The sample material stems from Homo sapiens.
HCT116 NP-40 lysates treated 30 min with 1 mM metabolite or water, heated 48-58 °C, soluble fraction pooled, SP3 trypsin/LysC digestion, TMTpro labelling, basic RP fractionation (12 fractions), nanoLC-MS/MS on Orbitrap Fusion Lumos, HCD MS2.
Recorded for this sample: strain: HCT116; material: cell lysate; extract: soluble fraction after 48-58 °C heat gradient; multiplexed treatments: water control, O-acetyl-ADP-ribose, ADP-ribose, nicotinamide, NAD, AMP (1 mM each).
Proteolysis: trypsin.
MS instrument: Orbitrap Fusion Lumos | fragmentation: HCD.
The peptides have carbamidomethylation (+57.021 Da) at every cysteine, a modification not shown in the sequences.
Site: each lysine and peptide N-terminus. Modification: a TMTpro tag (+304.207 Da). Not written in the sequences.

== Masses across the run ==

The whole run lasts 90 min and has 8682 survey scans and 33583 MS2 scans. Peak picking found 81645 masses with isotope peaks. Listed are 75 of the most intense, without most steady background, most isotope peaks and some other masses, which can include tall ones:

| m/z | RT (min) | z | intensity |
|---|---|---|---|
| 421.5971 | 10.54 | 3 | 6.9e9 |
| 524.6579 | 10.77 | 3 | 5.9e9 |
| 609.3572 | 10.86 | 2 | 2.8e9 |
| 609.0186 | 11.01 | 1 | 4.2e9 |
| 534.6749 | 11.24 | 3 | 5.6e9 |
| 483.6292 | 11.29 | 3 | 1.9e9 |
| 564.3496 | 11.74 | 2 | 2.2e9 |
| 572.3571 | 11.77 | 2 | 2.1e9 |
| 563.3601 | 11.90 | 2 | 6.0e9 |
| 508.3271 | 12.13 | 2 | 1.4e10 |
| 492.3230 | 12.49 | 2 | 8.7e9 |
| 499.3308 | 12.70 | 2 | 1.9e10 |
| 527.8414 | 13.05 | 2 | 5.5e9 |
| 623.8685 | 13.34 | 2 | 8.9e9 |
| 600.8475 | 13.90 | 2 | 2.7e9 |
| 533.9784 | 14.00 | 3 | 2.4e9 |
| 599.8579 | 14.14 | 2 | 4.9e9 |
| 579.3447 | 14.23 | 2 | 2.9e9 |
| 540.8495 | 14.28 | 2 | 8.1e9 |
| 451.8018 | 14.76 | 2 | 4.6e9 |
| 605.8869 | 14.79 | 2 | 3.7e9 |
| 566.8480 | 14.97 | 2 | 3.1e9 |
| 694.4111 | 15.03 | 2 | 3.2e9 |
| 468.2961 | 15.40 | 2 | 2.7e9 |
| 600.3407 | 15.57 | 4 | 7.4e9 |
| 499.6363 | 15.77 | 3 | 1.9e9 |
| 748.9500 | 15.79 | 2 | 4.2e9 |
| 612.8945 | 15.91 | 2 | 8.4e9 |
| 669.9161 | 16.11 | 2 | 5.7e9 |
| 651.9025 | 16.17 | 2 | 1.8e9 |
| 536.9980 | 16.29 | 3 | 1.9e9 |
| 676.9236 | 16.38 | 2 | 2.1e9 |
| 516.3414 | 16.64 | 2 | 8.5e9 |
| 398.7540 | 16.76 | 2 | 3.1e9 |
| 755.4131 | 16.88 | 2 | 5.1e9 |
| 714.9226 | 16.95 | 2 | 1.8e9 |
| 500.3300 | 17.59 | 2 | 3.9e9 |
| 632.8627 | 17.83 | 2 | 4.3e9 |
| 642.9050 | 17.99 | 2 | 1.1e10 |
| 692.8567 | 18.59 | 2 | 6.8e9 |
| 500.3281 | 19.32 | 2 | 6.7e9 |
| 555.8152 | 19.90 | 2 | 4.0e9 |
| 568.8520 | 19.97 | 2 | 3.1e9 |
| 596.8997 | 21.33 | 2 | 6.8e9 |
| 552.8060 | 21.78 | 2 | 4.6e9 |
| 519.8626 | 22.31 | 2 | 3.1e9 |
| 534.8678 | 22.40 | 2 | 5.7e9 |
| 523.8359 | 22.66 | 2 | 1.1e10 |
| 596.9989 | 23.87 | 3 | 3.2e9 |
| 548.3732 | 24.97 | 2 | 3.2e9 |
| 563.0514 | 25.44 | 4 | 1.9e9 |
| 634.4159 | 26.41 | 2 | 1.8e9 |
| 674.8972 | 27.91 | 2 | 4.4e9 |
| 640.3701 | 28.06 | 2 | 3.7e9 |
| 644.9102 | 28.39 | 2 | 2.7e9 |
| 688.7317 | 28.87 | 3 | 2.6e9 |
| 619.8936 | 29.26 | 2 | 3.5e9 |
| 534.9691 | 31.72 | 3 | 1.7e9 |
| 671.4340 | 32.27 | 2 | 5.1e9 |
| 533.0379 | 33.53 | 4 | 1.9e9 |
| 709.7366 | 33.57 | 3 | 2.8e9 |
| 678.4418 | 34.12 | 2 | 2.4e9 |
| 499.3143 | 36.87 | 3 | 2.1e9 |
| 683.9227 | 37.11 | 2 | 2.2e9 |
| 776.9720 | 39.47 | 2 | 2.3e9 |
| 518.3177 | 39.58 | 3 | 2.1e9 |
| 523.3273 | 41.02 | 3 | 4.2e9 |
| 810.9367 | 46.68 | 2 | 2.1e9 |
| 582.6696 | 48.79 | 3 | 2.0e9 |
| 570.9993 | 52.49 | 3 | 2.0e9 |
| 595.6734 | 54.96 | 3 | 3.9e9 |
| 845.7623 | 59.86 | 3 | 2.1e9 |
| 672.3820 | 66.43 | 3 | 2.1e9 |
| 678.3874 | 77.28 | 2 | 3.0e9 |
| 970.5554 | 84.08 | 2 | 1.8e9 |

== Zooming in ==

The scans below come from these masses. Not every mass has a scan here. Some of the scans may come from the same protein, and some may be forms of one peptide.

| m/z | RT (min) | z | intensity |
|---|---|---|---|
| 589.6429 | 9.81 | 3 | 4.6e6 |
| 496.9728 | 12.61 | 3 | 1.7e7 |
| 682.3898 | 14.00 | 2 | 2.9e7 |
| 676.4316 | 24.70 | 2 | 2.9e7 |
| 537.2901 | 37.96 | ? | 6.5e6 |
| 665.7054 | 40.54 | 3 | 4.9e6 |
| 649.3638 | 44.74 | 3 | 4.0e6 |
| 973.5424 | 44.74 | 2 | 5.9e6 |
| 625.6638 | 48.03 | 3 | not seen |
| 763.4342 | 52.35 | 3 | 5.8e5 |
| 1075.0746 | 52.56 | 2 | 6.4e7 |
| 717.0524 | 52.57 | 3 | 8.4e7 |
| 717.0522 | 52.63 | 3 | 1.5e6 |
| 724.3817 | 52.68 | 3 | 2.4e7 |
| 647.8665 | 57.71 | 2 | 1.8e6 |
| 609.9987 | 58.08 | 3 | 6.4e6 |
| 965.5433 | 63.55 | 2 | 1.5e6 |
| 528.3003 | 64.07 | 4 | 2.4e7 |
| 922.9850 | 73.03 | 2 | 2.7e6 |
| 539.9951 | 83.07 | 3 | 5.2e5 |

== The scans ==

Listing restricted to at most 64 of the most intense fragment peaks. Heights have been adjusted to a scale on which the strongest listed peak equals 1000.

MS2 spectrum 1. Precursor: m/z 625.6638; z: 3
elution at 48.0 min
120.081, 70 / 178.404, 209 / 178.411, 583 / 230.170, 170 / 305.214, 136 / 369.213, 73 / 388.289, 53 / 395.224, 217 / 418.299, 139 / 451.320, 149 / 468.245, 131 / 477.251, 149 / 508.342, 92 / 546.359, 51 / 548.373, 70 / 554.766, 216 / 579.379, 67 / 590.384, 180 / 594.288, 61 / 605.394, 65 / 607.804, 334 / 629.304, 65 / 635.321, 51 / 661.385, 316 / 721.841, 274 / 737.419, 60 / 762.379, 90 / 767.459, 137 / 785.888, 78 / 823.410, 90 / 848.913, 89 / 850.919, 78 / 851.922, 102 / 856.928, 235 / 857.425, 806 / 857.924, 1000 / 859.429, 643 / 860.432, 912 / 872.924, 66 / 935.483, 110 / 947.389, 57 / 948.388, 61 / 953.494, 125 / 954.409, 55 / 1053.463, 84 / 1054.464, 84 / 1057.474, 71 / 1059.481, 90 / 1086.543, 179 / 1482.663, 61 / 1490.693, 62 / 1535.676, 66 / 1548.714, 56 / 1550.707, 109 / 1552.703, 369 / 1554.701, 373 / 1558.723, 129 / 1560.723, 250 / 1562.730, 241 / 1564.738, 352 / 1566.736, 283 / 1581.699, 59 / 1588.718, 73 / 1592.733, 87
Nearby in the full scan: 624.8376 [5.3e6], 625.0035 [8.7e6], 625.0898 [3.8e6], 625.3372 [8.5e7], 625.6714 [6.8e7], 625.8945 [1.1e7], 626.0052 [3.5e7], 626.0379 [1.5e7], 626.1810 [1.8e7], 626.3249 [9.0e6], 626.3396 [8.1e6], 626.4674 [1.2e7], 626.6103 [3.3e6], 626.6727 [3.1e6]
Candidate sequences:
1. LQDFYDSTAGK, carrying a sodium ion in place of a proton (+21.982 Da) at an undetermined site (tentative)
Ions assigned:
120.081 imm. F
305.214 cleaved tag
418.299 b1
451.320 y1
508.342 y2
546.359 b2
579.379 y3
607.804 y8^2
661.385 b3
767.459 y5

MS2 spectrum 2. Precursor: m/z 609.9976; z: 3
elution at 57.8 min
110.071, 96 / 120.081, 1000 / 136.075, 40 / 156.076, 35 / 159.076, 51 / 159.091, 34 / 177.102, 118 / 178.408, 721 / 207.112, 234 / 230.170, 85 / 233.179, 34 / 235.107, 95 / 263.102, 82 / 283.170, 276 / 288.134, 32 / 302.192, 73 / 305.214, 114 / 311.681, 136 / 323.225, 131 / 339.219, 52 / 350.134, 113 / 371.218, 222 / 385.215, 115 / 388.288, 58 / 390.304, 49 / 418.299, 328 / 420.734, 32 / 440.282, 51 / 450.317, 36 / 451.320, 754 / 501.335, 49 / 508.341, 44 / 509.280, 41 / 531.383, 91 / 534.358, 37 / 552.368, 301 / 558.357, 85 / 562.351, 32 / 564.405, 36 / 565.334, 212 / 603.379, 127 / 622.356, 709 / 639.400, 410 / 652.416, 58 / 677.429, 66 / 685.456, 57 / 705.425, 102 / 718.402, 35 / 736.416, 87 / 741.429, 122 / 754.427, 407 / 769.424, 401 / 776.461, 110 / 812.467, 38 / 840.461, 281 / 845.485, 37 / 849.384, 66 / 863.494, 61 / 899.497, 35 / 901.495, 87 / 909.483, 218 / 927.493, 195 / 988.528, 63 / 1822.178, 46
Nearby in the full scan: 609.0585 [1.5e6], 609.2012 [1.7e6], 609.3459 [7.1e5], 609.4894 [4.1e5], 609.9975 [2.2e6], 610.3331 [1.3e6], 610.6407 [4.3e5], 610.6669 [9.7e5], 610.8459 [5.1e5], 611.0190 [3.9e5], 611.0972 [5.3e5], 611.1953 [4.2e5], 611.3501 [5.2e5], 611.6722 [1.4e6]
Candidate sequences:
1. LM(ox)GFASFDSTK (confident)
Ions assigned:
120.081 imm. F
159.076 AS internal
207.112 SF-28 internal
235.107 SF internal
263.102 FD internal
305.214 cleaved tag
350.134 SFD internal
390.304 a1
418.299 b1
451.320 y1
501.335 b2-64
534.358 y2-18
552.368 y2
558.357 b3-64
565.334 b2
622.356 b3
639.400 y3
705.425 b4-64
736.416 y4-18
741.429 a4
754.427 y4
769.424 b4
776.461 b5-64
812.467 a5
840.461 b5
863.494 b6-64
899.497 a6
901.495 y5
909.483 b6-18
927.493 b6
988.528 y6

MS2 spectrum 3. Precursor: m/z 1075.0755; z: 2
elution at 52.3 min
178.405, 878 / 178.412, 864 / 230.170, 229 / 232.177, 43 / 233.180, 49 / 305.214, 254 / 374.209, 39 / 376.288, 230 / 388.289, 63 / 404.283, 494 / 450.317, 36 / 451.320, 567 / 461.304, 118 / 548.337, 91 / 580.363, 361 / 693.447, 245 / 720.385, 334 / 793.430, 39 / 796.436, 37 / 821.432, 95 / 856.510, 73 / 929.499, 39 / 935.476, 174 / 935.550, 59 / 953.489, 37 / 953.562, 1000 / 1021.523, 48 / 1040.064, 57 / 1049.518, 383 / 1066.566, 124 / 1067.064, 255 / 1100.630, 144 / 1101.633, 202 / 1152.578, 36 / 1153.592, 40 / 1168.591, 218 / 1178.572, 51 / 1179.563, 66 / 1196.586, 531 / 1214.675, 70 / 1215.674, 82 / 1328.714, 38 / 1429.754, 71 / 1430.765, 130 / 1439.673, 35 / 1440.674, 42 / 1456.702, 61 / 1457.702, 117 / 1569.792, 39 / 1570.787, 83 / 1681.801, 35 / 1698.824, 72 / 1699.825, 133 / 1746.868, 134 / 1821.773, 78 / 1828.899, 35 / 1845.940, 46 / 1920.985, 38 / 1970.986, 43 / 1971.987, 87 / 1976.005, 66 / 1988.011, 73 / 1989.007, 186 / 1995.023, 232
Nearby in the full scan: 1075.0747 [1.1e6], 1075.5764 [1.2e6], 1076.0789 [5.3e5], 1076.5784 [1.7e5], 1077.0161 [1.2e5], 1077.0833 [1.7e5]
Candidate sequences:
1. VGSGDTNNFPYLEK (confident)
Ions assigned:
305.214 cleaved tag
374.209 PYL internal
376.288 a1
404.283 b1
451.320 y1
461.304 b2
548.337 b3
580.363 y2
693.447 y3
720.385 b5
821.432 b6
856.510 y4
935.476 b7
935.550 y5-18
953.562 y5
1021.523 a8
1049.518 b8
1066.566 parent-17^2
1067.064 parent-17^2 M+1
1100.630 y6
1168.591 a9
1178.572 b9-18
1179.563 b9-17
1196.586 b9
1214.675 y7
1215.674 y7 M+1
1328.714 y8
1429.754 y9
1439.673 b11-17
1440.674 b11-17 M+1
1456.702 b11
1569.792 b12
1681.801 b13-17
1698.824 b13
1699.825 b13 M+1

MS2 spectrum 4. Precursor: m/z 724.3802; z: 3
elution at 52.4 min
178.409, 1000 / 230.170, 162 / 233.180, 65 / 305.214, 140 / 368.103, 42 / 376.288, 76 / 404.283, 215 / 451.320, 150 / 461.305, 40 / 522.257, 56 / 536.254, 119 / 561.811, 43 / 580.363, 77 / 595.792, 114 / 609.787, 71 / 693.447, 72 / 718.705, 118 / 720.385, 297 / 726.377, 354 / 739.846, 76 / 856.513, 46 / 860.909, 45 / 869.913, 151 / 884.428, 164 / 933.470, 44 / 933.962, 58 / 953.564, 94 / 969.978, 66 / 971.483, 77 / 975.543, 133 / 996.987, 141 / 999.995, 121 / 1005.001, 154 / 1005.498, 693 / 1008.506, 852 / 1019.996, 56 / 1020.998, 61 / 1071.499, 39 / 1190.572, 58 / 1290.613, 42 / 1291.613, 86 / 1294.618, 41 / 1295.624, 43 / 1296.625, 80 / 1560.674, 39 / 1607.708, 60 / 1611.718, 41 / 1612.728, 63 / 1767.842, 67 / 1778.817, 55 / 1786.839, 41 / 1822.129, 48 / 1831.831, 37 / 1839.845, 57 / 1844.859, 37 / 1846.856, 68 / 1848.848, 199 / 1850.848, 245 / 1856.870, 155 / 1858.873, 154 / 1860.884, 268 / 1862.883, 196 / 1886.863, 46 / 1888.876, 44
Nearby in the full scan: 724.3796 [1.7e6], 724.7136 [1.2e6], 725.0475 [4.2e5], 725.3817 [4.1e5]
Candidate sequences: not identified

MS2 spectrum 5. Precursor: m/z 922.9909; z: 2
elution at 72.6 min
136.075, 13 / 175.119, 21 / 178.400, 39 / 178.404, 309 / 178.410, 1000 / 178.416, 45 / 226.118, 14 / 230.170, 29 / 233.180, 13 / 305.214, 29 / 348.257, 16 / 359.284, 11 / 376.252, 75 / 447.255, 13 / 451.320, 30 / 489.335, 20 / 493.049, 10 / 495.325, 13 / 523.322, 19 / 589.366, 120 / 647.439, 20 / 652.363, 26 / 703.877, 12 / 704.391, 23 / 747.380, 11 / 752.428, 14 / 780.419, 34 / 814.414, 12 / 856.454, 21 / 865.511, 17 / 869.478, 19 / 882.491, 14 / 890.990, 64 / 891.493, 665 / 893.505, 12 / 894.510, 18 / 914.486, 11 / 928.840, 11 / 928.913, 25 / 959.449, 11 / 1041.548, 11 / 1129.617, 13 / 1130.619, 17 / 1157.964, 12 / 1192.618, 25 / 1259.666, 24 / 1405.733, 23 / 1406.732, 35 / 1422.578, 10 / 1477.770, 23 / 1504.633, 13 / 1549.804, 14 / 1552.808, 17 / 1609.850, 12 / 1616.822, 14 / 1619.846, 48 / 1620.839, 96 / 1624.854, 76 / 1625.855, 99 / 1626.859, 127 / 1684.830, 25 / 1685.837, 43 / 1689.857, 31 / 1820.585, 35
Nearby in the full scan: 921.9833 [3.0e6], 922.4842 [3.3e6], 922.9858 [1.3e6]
Candidate sequences:
1. AFEQLM(ox)TDLTLSR (fairly confident)
Ions assigned:
175.119 y1
305.214 cleaved tag
348.257 a1
376.252 b1
495.325 a2
523.322 b2
589.366 y5
652.363 b3
704.391 y6
752.428 a4
780.419 b4
865.511 a5
890.990 parent-64^2
893.505 b5
914.486 parent-17^2
1129.617 y10-64
1130.619 y10-64 M+1
1192.618 b8-64
1405.733 y12-64
1406.732 y12-64 M+1

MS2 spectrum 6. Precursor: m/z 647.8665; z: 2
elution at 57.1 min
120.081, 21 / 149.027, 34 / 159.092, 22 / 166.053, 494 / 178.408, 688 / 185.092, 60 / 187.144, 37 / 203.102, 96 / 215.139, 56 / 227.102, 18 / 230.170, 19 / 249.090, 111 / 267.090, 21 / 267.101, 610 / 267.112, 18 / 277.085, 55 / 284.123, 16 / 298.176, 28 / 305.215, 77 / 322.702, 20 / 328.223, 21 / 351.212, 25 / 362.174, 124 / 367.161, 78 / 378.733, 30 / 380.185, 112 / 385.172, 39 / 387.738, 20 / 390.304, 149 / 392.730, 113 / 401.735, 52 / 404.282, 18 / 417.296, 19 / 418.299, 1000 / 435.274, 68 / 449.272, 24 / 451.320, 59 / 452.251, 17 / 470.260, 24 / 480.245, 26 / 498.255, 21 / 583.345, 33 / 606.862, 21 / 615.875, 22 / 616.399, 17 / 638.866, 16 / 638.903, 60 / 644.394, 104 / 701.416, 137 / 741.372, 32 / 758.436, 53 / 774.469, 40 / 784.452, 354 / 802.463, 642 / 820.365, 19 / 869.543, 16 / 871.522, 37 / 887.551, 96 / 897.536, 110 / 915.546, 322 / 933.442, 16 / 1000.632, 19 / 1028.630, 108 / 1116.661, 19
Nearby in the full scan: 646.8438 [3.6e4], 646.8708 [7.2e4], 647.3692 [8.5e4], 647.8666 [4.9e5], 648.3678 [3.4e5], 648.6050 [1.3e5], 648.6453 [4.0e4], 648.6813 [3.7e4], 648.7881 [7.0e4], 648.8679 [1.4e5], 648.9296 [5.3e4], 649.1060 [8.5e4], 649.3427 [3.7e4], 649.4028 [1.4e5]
Candidate sequences:
1. IPEGTILTM(ox) (confident)
Ions assigned:
166.053 y1
187.144 TI-28 internal
203.102 y2-64
215.139 TI internal
227.102 PE internal
249.090 y2-18
267.101 y2
284.123 PEG internal
305.215 cleaved tag
328.223 TIL internal
362.174 y3-18
380.185 y3
385.172 PEGT internal
390.304 a1
418.299 b1
498.255 PEGTI internal
616.399 a3
638.866 parent-18^2
644.394 b3
701.416 b4
774.469 a5
784.452 b5-18
802.463 b5
887.551 a6
897.536 b6-18
915.546 b6
1000.632 a7
1028.630 b7

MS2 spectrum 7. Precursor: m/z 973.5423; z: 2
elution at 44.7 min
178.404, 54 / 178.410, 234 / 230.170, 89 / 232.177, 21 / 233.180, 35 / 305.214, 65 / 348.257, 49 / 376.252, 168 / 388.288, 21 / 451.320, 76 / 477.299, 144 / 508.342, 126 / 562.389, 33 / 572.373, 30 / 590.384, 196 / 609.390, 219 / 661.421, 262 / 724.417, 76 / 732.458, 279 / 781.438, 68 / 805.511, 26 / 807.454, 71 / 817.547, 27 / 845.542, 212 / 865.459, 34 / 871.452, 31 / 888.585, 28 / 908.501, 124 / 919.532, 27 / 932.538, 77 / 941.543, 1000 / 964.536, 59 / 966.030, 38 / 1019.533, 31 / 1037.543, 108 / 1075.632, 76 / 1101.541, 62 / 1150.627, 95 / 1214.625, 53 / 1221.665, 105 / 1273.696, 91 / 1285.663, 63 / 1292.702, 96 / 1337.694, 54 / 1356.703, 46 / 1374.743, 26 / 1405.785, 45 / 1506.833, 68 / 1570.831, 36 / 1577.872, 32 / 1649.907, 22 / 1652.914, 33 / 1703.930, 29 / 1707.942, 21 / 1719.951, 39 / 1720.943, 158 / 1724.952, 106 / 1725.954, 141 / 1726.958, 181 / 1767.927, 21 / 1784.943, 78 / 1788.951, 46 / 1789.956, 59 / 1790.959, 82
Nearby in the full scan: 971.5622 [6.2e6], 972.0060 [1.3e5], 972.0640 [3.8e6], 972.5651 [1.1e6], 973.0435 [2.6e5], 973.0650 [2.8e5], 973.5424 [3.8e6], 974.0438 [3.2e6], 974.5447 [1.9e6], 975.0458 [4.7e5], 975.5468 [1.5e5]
Candidate sequences:
1. ATLAALETM(ox)DTGK (confident)
Ions assigned:
305.214 cleaved tag
348.257 a1
376.252 b1
451.320 y1
477.299 b2
508.342 y2
562.389 a3
572.373 b3-18
590.384 b3
609.390 y3
661.421 b4
724.417 y4
732.458 b5
807.454 y5-64
817.547 a6
845.542 b6
871.452 y5
908.501 y6-64
941.543 parent-64^2
964.536 parent-18^2
1037.543 y7-64
1075.632 b8
1101.541 y7
1150.627 y8-64
1214.625 y8
1221.665 y9-64
1273.696 b10-64
1285.663 y9
1292.702 y10-64
1337.694 b10
1356.703 y10
1374.743 b11-64
1405.785 y11-64
1506.833 y12-64
1570.831 y12

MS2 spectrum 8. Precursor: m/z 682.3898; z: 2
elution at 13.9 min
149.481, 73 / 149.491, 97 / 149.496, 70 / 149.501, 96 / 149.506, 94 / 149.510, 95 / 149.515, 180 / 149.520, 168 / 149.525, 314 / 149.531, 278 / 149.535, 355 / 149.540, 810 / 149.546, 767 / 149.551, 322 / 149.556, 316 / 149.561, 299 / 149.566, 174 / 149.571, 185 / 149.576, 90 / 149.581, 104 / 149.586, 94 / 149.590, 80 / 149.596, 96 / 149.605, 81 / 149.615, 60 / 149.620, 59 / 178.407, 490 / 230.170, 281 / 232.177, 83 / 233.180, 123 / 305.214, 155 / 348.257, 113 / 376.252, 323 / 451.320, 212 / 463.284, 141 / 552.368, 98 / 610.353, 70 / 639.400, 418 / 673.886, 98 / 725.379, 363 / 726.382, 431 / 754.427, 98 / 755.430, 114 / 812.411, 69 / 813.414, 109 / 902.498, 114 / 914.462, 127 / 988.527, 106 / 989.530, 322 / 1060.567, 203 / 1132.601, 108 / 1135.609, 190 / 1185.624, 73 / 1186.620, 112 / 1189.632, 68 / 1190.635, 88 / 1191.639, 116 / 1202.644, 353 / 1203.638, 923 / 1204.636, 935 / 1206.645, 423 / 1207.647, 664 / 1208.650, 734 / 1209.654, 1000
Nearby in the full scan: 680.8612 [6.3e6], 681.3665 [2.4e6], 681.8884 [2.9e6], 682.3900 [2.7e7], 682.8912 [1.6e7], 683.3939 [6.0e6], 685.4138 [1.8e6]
Against scan 2, this peptide measures about 464.21 Da lighter. Shared peaks include that scan's y1, y2, y3, y4 and y6. Shifted by that mass: that scan's b5 to 376.252 (b1 here), b6 to 463.284 (b2 here).
Candidate sequences:
1. ASFDSTK (leaning)
Ions assigned:
305.214 cleaved tag
348.257 a1
376.252 b1
451.320 y1
463.284 b2
552.368 y2
610.353 b3
639.400 y3
725.379 b4
754.427 y4
812.411 b5
988.527 y6

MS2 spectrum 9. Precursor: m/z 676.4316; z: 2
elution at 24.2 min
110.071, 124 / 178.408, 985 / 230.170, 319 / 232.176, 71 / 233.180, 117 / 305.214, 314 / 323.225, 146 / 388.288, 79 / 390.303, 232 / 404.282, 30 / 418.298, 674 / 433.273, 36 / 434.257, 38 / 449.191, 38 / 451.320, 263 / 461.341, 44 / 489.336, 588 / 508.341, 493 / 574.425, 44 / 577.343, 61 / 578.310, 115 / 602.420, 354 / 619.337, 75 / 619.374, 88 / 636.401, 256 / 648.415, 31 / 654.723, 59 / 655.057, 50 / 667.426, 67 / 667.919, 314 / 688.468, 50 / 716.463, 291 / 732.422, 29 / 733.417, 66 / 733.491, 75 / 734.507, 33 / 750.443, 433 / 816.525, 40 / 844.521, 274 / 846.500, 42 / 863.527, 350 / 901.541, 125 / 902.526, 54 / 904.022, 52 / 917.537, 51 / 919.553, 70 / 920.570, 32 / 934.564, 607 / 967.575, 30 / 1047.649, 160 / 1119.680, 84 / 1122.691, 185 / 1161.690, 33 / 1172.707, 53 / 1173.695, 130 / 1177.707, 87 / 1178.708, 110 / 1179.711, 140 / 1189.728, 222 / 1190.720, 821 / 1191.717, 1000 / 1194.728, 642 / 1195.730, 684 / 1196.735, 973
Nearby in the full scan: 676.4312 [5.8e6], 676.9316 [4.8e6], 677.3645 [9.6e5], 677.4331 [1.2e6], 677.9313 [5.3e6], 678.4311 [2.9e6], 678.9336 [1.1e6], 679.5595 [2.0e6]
Candidate sequences:
1. LALNQGK (confident)
Ions assigned:
305.214 cleaved tag
390.303 a1
418.298 b1
451.320 y1
461.341 a2
489.336 b2
508.341 y2
574.425 a3
602.420 b3
619.374 y3-17
636.401 y3
667.426 parent-18^2
667.919 parent-17^2
688.468 a4
716.463 b4
733.417 y4-17
750.443 y4
816.525 a5
844.521 b5
846.500 y5-17
863.527 y5
901.541 b6
917.537 y6-17
934.564 y6

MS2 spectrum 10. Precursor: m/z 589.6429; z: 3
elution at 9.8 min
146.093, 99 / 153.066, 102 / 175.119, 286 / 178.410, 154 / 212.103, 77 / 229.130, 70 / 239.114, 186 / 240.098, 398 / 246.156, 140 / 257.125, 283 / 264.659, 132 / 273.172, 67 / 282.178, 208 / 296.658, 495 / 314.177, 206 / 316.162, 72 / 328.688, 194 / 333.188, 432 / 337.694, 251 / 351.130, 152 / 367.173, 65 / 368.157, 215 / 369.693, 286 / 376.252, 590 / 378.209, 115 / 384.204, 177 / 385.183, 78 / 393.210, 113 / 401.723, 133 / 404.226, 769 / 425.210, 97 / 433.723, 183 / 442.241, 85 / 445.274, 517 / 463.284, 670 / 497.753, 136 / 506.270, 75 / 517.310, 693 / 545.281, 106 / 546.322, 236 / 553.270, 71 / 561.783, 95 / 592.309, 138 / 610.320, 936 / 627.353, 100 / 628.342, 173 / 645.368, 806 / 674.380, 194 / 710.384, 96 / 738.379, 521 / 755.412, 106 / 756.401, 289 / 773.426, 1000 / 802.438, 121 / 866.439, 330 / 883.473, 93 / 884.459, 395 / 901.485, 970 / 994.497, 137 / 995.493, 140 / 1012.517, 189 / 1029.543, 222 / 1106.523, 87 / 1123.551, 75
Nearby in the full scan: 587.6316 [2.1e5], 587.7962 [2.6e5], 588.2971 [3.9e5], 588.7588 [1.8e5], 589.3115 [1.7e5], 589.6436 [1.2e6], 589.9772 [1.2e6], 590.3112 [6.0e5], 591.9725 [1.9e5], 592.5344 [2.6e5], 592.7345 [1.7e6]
Candidate sequences:
1. ASM(ox)QQQQQLASAR (confident)
Ions assigned:
175.119 y1
229.130 y2-17
246.156 y2
257.125 QQ internal
316.162 y3-17
333.188 y3
376.252 b1
378.209 y7-18^2
385.183 QQQ internal
404.226 y4
442.241 y8-18^2
445.274 b2-18
463.284 b2
506.270 y9-18^2
517.310 y5
546.322 b3-64
592.309 b3-18
610.320 b3
627.353 y6-18
628.342 y6-17
645.368 y6
674.380 b4-64
710.384 a4
738.379 b4
755.412 y7-18
756.401 y7-17
773.426 y7
802.438 b5-64
866.439 b5
883.473 y8-18
884.459 y8-17
901.485 y8
994.497 b6
995.493 b6 M+1
1012.517 y9-17
1029.543 y9

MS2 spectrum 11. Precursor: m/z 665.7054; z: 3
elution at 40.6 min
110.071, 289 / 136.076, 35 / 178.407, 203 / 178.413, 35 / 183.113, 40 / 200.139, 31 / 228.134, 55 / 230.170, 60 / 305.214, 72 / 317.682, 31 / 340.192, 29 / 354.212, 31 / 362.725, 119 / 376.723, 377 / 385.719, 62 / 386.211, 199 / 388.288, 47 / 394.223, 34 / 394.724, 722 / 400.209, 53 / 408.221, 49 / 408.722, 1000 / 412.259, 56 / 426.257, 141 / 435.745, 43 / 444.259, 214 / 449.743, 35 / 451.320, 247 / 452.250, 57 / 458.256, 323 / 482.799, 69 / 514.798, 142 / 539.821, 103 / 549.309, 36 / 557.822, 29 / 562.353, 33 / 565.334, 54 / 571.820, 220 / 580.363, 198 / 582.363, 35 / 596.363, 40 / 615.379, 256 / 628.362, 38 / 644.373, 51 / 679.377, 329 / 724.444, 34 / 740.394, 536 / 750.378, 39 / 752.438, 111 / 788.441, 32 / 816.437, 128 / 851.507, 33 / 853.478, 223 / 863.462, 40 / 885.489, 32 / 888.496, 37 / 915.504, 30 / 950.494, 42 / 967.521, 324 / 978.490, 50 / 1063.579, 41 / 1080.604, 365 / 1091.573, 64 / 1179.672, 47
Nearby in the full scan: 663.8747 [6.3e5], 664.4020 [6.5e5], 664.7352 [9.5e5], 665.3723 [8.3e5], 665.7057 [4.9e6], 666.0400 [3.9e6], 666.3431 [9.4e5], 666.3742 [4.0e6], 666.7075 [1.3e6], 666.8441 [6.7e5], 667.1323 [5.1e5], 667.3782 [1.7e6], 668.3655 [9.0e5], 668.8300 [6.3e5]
Candidate sequences:
1. M(ox)LNHVLNICEK (confident)
Ions assigned:
110.071 imm. H
200.139 LN-28 internal
228.134 LN internal
305.214 cleaved tag
400.209 b4-17^2
408.722 b4^2
449.743 b5-17^2
451.320 y1
452.250 b1
458.256 b5^2
514.798 b6^2
562.353 y2-18
565.334 b2
571.820 b7^2
580.363 y2
615.379 b3-64
628.362 b8^2
644.373 parent-64^3
679.377 b3
740.394 y3
752.438 b4-64
788.441 a4
816.437 b4
851.507 b5-64
853.478 y4
915.504 b5
950.494 y5-17
967.521 y5
1063.579 y6-17
1080.604 y6
1179.672 y7

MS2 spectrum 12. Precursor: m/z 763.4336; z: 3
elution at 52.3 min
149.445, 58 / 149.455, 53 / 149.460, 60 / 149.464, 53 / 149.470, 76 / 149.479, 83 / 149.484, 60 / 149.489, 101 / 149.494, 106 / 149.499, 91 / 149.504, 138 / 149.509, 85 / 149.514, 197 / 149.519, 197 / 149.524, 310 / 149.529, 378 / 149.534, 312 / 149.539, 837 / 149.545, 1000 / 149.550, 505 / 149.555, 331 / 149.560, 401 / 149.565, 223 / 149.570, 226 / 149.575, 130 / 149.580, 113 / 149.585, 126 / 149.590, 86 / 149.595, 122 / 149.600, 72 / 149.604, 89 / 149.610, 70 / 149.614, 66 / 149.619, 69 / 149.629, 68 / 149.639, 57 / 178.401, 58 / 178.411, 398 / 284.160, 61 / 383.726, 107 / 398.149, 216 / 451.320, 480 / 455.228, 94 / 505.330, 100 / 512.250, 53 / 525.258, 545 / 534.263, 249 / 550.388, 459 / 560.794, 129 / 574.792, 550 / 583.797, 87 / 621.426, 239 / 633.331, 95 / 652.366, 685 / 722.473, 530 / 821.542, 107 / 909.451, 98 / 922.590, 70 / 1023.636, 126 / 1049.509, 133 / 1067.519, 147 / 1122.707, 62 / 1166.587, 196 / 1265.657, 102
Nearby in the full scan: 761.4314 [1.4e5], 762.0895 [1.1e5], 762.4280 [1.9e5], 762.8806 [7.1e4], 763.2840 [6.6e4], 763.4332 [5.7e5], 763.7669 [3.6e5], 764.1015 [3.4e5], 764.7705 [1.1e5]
Candidate sequences:
1. TVM(ox)PCGTVVTTVTAVK (confident)
Ions assigned:
451.320 y1
505.330 b2
550.388 y2
621.426 y3
652.366 b3
722.473 y4
821.542 y5
909.451 b5
922.590 y6
1023.636 y7
1049.509 b7-18
1067.519 b7
1122.707 y8
1166.587 b8
1265.657 b9

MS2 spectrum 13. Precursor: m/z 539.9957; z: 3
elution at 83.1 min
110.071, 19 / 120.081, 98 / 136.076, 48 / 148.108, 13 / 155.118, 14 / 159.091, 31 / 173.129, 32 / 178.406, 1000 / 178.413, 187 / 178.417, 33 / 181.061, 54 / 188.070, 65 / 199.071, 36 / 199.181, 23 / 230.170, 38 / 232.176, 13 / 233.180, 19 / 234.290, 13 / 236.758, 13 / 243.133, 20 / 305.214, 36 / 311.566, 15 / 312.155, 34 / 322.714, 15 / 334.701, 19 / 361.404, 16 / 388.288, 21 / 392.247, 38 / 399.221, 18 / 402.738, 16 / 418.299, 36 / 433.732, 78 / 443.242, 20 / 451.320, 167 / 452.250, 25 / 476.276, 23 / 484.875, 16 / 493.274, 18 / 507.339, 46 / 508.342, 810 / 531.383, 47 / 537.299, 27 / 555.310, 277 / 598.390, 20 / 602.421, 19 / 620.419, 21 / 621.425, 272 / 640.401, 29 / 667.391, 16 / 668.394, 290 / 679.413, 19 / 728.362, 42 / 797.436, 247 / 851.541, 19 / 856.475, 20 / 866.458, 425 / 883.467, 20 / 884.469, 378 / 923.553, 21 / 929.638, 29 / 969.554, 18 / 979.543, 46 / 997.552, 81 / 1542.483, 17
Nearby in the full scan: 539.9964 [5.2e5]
Candidate sequences:
1. SYLESLLGK (confident)
Ions assigned:
136.076 imm. Y
243.133 LE internal
305.214 cleaved tag
392.247 b1
451.320 y1
508.342 y2
537.299 b2-18
555.310 b2
621.425 y3
640.401 a3
668.394 b3
797.436 b4
856.475 a5
866.458 b5-18
884.469 b5
969.554 a6
979.543 b6-18
997.552 b6

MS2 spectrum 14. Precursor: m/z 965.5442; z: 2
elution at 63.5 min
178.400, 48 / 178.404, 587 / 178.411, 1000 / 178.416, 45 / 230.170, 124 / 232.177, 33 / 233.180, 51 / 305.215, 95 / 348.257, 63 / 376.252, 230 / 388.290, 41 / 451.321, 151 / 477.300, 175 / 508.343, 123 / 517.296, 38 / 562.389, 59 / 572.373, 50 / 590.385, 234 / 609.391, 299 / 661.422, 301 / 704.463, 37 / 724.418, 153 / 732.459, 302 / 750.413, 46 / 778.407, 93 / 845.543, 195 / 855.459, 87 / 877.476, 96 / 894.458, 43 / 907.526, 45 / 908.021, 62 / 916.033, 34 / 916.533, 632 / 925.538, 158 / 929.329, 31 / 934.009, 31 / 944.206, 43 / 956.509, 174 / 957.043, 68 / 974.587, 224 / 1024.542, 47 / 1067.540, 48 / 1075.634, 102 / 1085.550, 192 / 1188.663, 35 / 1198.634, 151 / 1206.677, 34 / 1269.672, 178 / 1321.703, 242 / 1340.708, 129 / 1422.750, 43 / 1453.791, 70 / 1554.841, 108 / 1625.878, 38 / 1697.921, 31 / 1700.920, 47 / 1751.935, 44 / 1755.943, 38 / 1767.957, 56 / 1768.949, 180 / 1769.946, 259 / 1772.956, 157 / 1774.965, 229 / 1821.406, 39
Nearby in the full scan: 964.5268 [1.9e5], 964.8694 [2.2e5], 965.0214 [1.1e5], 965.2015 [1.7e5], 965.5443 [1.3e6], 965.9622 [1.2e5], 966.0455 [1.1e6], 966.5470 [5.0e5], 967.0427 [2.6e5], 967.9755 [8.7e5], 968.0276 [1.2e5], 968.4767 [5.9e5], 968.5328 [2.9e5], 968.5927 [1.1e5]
Against scan 7, the neutral mass is about 16.00 Da lighter. Recurring here: scan 7's b4, b5, b6, b8, y1, y2, y3 and y4. Shifted by that mass: that scan's b10 to 1321.703, y5 to 855.459, y7 to 1085.550, y8 to 1198.634, y9 to 1269.672.
Candidate sequences:
1. ATLAALETMDTGK (confident)
Ions assigned:
305.215 cleaved tag
348.257 a1
376.252 b1
451.321 y1
477.300 b2
508.343 y2
562.389 a3
572.373 b3-18
590.385 b3
609.391 y3
661.422 b4
704.463 a5
724.418 y4
732.459 b5
845.543 b6
855.459 y5
956.509 y6
974.587 b7
1067.540 y7-18
1075.634 b8
1085.550 y7
1188.663 b9-18
1198.634 y8
1206.677 b9
1269.672 y9
1321.703 b10
1340.708 y10
1422.750 b11
1453.791 y11
1554.841 y12

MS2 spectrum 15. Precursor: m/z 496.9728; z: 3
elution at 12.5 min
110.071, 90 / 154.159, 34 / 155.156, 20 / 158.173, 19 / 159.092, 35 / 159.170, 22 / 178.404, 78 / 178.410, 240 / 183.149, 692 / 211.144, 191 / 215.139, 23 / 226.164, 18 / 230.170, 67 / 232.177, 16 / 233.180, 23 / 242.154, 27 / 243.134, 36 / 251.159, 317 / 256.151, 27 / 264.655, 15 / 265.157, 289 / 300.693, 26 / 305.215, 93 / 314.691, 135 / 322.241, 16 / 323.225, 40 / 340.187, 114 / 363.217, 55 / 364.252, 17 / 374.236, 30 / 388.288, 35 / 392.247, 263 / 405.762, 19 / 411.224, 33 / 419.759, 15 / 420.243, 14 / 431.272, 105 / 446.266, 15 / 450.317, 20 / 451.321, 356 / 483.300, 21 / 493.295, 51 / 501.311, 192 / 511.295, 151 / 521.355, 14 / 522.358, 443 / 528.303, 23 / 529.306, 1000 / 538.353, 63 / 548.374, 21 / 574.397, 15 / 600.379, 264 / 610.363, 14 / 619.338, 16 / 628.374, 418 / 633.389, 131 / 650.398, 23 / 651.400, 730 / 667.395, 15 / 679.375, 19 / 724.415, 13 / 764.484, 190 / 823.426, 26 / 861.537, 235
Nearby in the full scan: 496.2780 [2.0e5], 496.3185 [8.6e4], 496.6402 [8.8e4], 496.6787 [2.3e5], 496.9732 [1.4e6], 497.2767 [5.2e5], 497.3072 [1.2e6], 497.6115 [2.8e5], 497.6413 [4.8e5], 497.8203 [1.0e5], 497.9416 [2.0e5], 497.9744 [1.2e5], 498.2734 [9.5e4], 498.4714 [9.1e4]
Candidate sequences:
1. SHVPIEAK (confident)
Ions assigned:
110.071 imm. H
183.149 PI-28 internal
211.144 PI internal
215.139 IE-28 internal
226.164 y1^2
243.134 IE internal
256.151 b2-18^2
265.157 b2^2
305.215 cleaved tag
314.691 b3^2
340.187 PIE internal
363.217 b4^2
364.252 a1
374.236 y4-17^2
392.247 b1
411.224 PIEA internal
419.759 b5^2
431.272 y5^2
451.321 y1
501.311 a2
511.295 b2-18
522.358 y2
529.306 b2
600.379 a3
610.363 b3-18
628.374 b3
633.389 y3-18
651.400 y3
764.484 y4
861.537 y5

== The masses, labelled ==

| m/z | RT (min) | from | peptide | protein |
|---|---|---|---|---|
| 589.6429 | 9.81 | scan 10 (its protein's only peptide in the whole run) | ASM(ox)QQQQQLASAR | CHTOP (rests on one peptide) |
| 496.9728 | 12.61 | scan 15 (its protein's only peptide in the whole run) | SHVPIEAK | PARP4 (rests on one peptide) |
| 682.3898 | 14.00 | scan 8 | ASFDSTK (uncertain) | SNRNP27, if the peptide is right |
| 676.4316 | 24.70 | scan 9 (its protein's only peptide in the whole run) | LALNQGK | MED4 (rests on one peptide) |
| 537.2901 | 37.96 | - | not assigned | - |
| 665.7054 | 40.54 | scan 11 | M(ox)LNHVLNICEK | NAA50 |
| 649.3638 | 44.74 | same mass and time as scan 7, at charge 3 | ATLAALETM(ox)DTGK | ALDH1A3 |
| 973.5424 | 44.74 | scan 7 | ATLAALETM(ox)DTGK | ALDH1A3 |
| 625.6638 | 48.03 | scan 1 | LQDFYDSTAGK and a sodium ion in place of a proton (+21.982 Da), position not fixed by the fragments (only a guess) | HDDC2, if the peptide is right |
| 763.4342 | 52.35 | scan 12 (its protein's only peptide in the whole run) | TVM(ox)PCGTVVTTVTAVK | C2CD2 (rests on one peptide) |
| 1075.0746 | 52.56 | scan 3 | VGSGDTNNFPYLEK | NANS |
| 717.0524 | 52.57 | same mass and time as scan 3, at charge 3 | VGSGDTNNFPYLEK | NANS |
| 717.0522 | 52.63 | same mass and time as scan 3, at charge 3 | VGSGDTNNFPYLEK | NANS |
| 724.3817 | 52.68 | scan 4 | not assigned | - |
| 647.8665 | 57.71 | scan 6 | IPEGTILTM(ox) | NANS |
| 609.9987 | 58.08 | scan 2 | LM(ox)GFASFDSTK | SNRNP27 |
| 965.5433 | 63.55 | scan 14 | ATLAALETMDTGK | ALDH1A3 |
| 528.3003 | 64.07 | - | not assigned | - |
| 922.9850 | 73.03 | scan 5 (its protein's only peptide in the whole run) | AFEQLM(ox)TDLTLSR | CRTC3 (rests on one peptide) |
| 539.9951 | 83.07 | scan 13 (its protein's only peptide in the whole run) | SYLESLLGK | OTUB2 (rests on one peptide) |

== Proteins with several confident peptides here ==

- Scans 3 and 6: 2 peptides of N-acetylneuraminate-9-phosphate synthase (NANS, Q9NR45). These scans cover residues 132-145 and 301-309 of its 359 residues.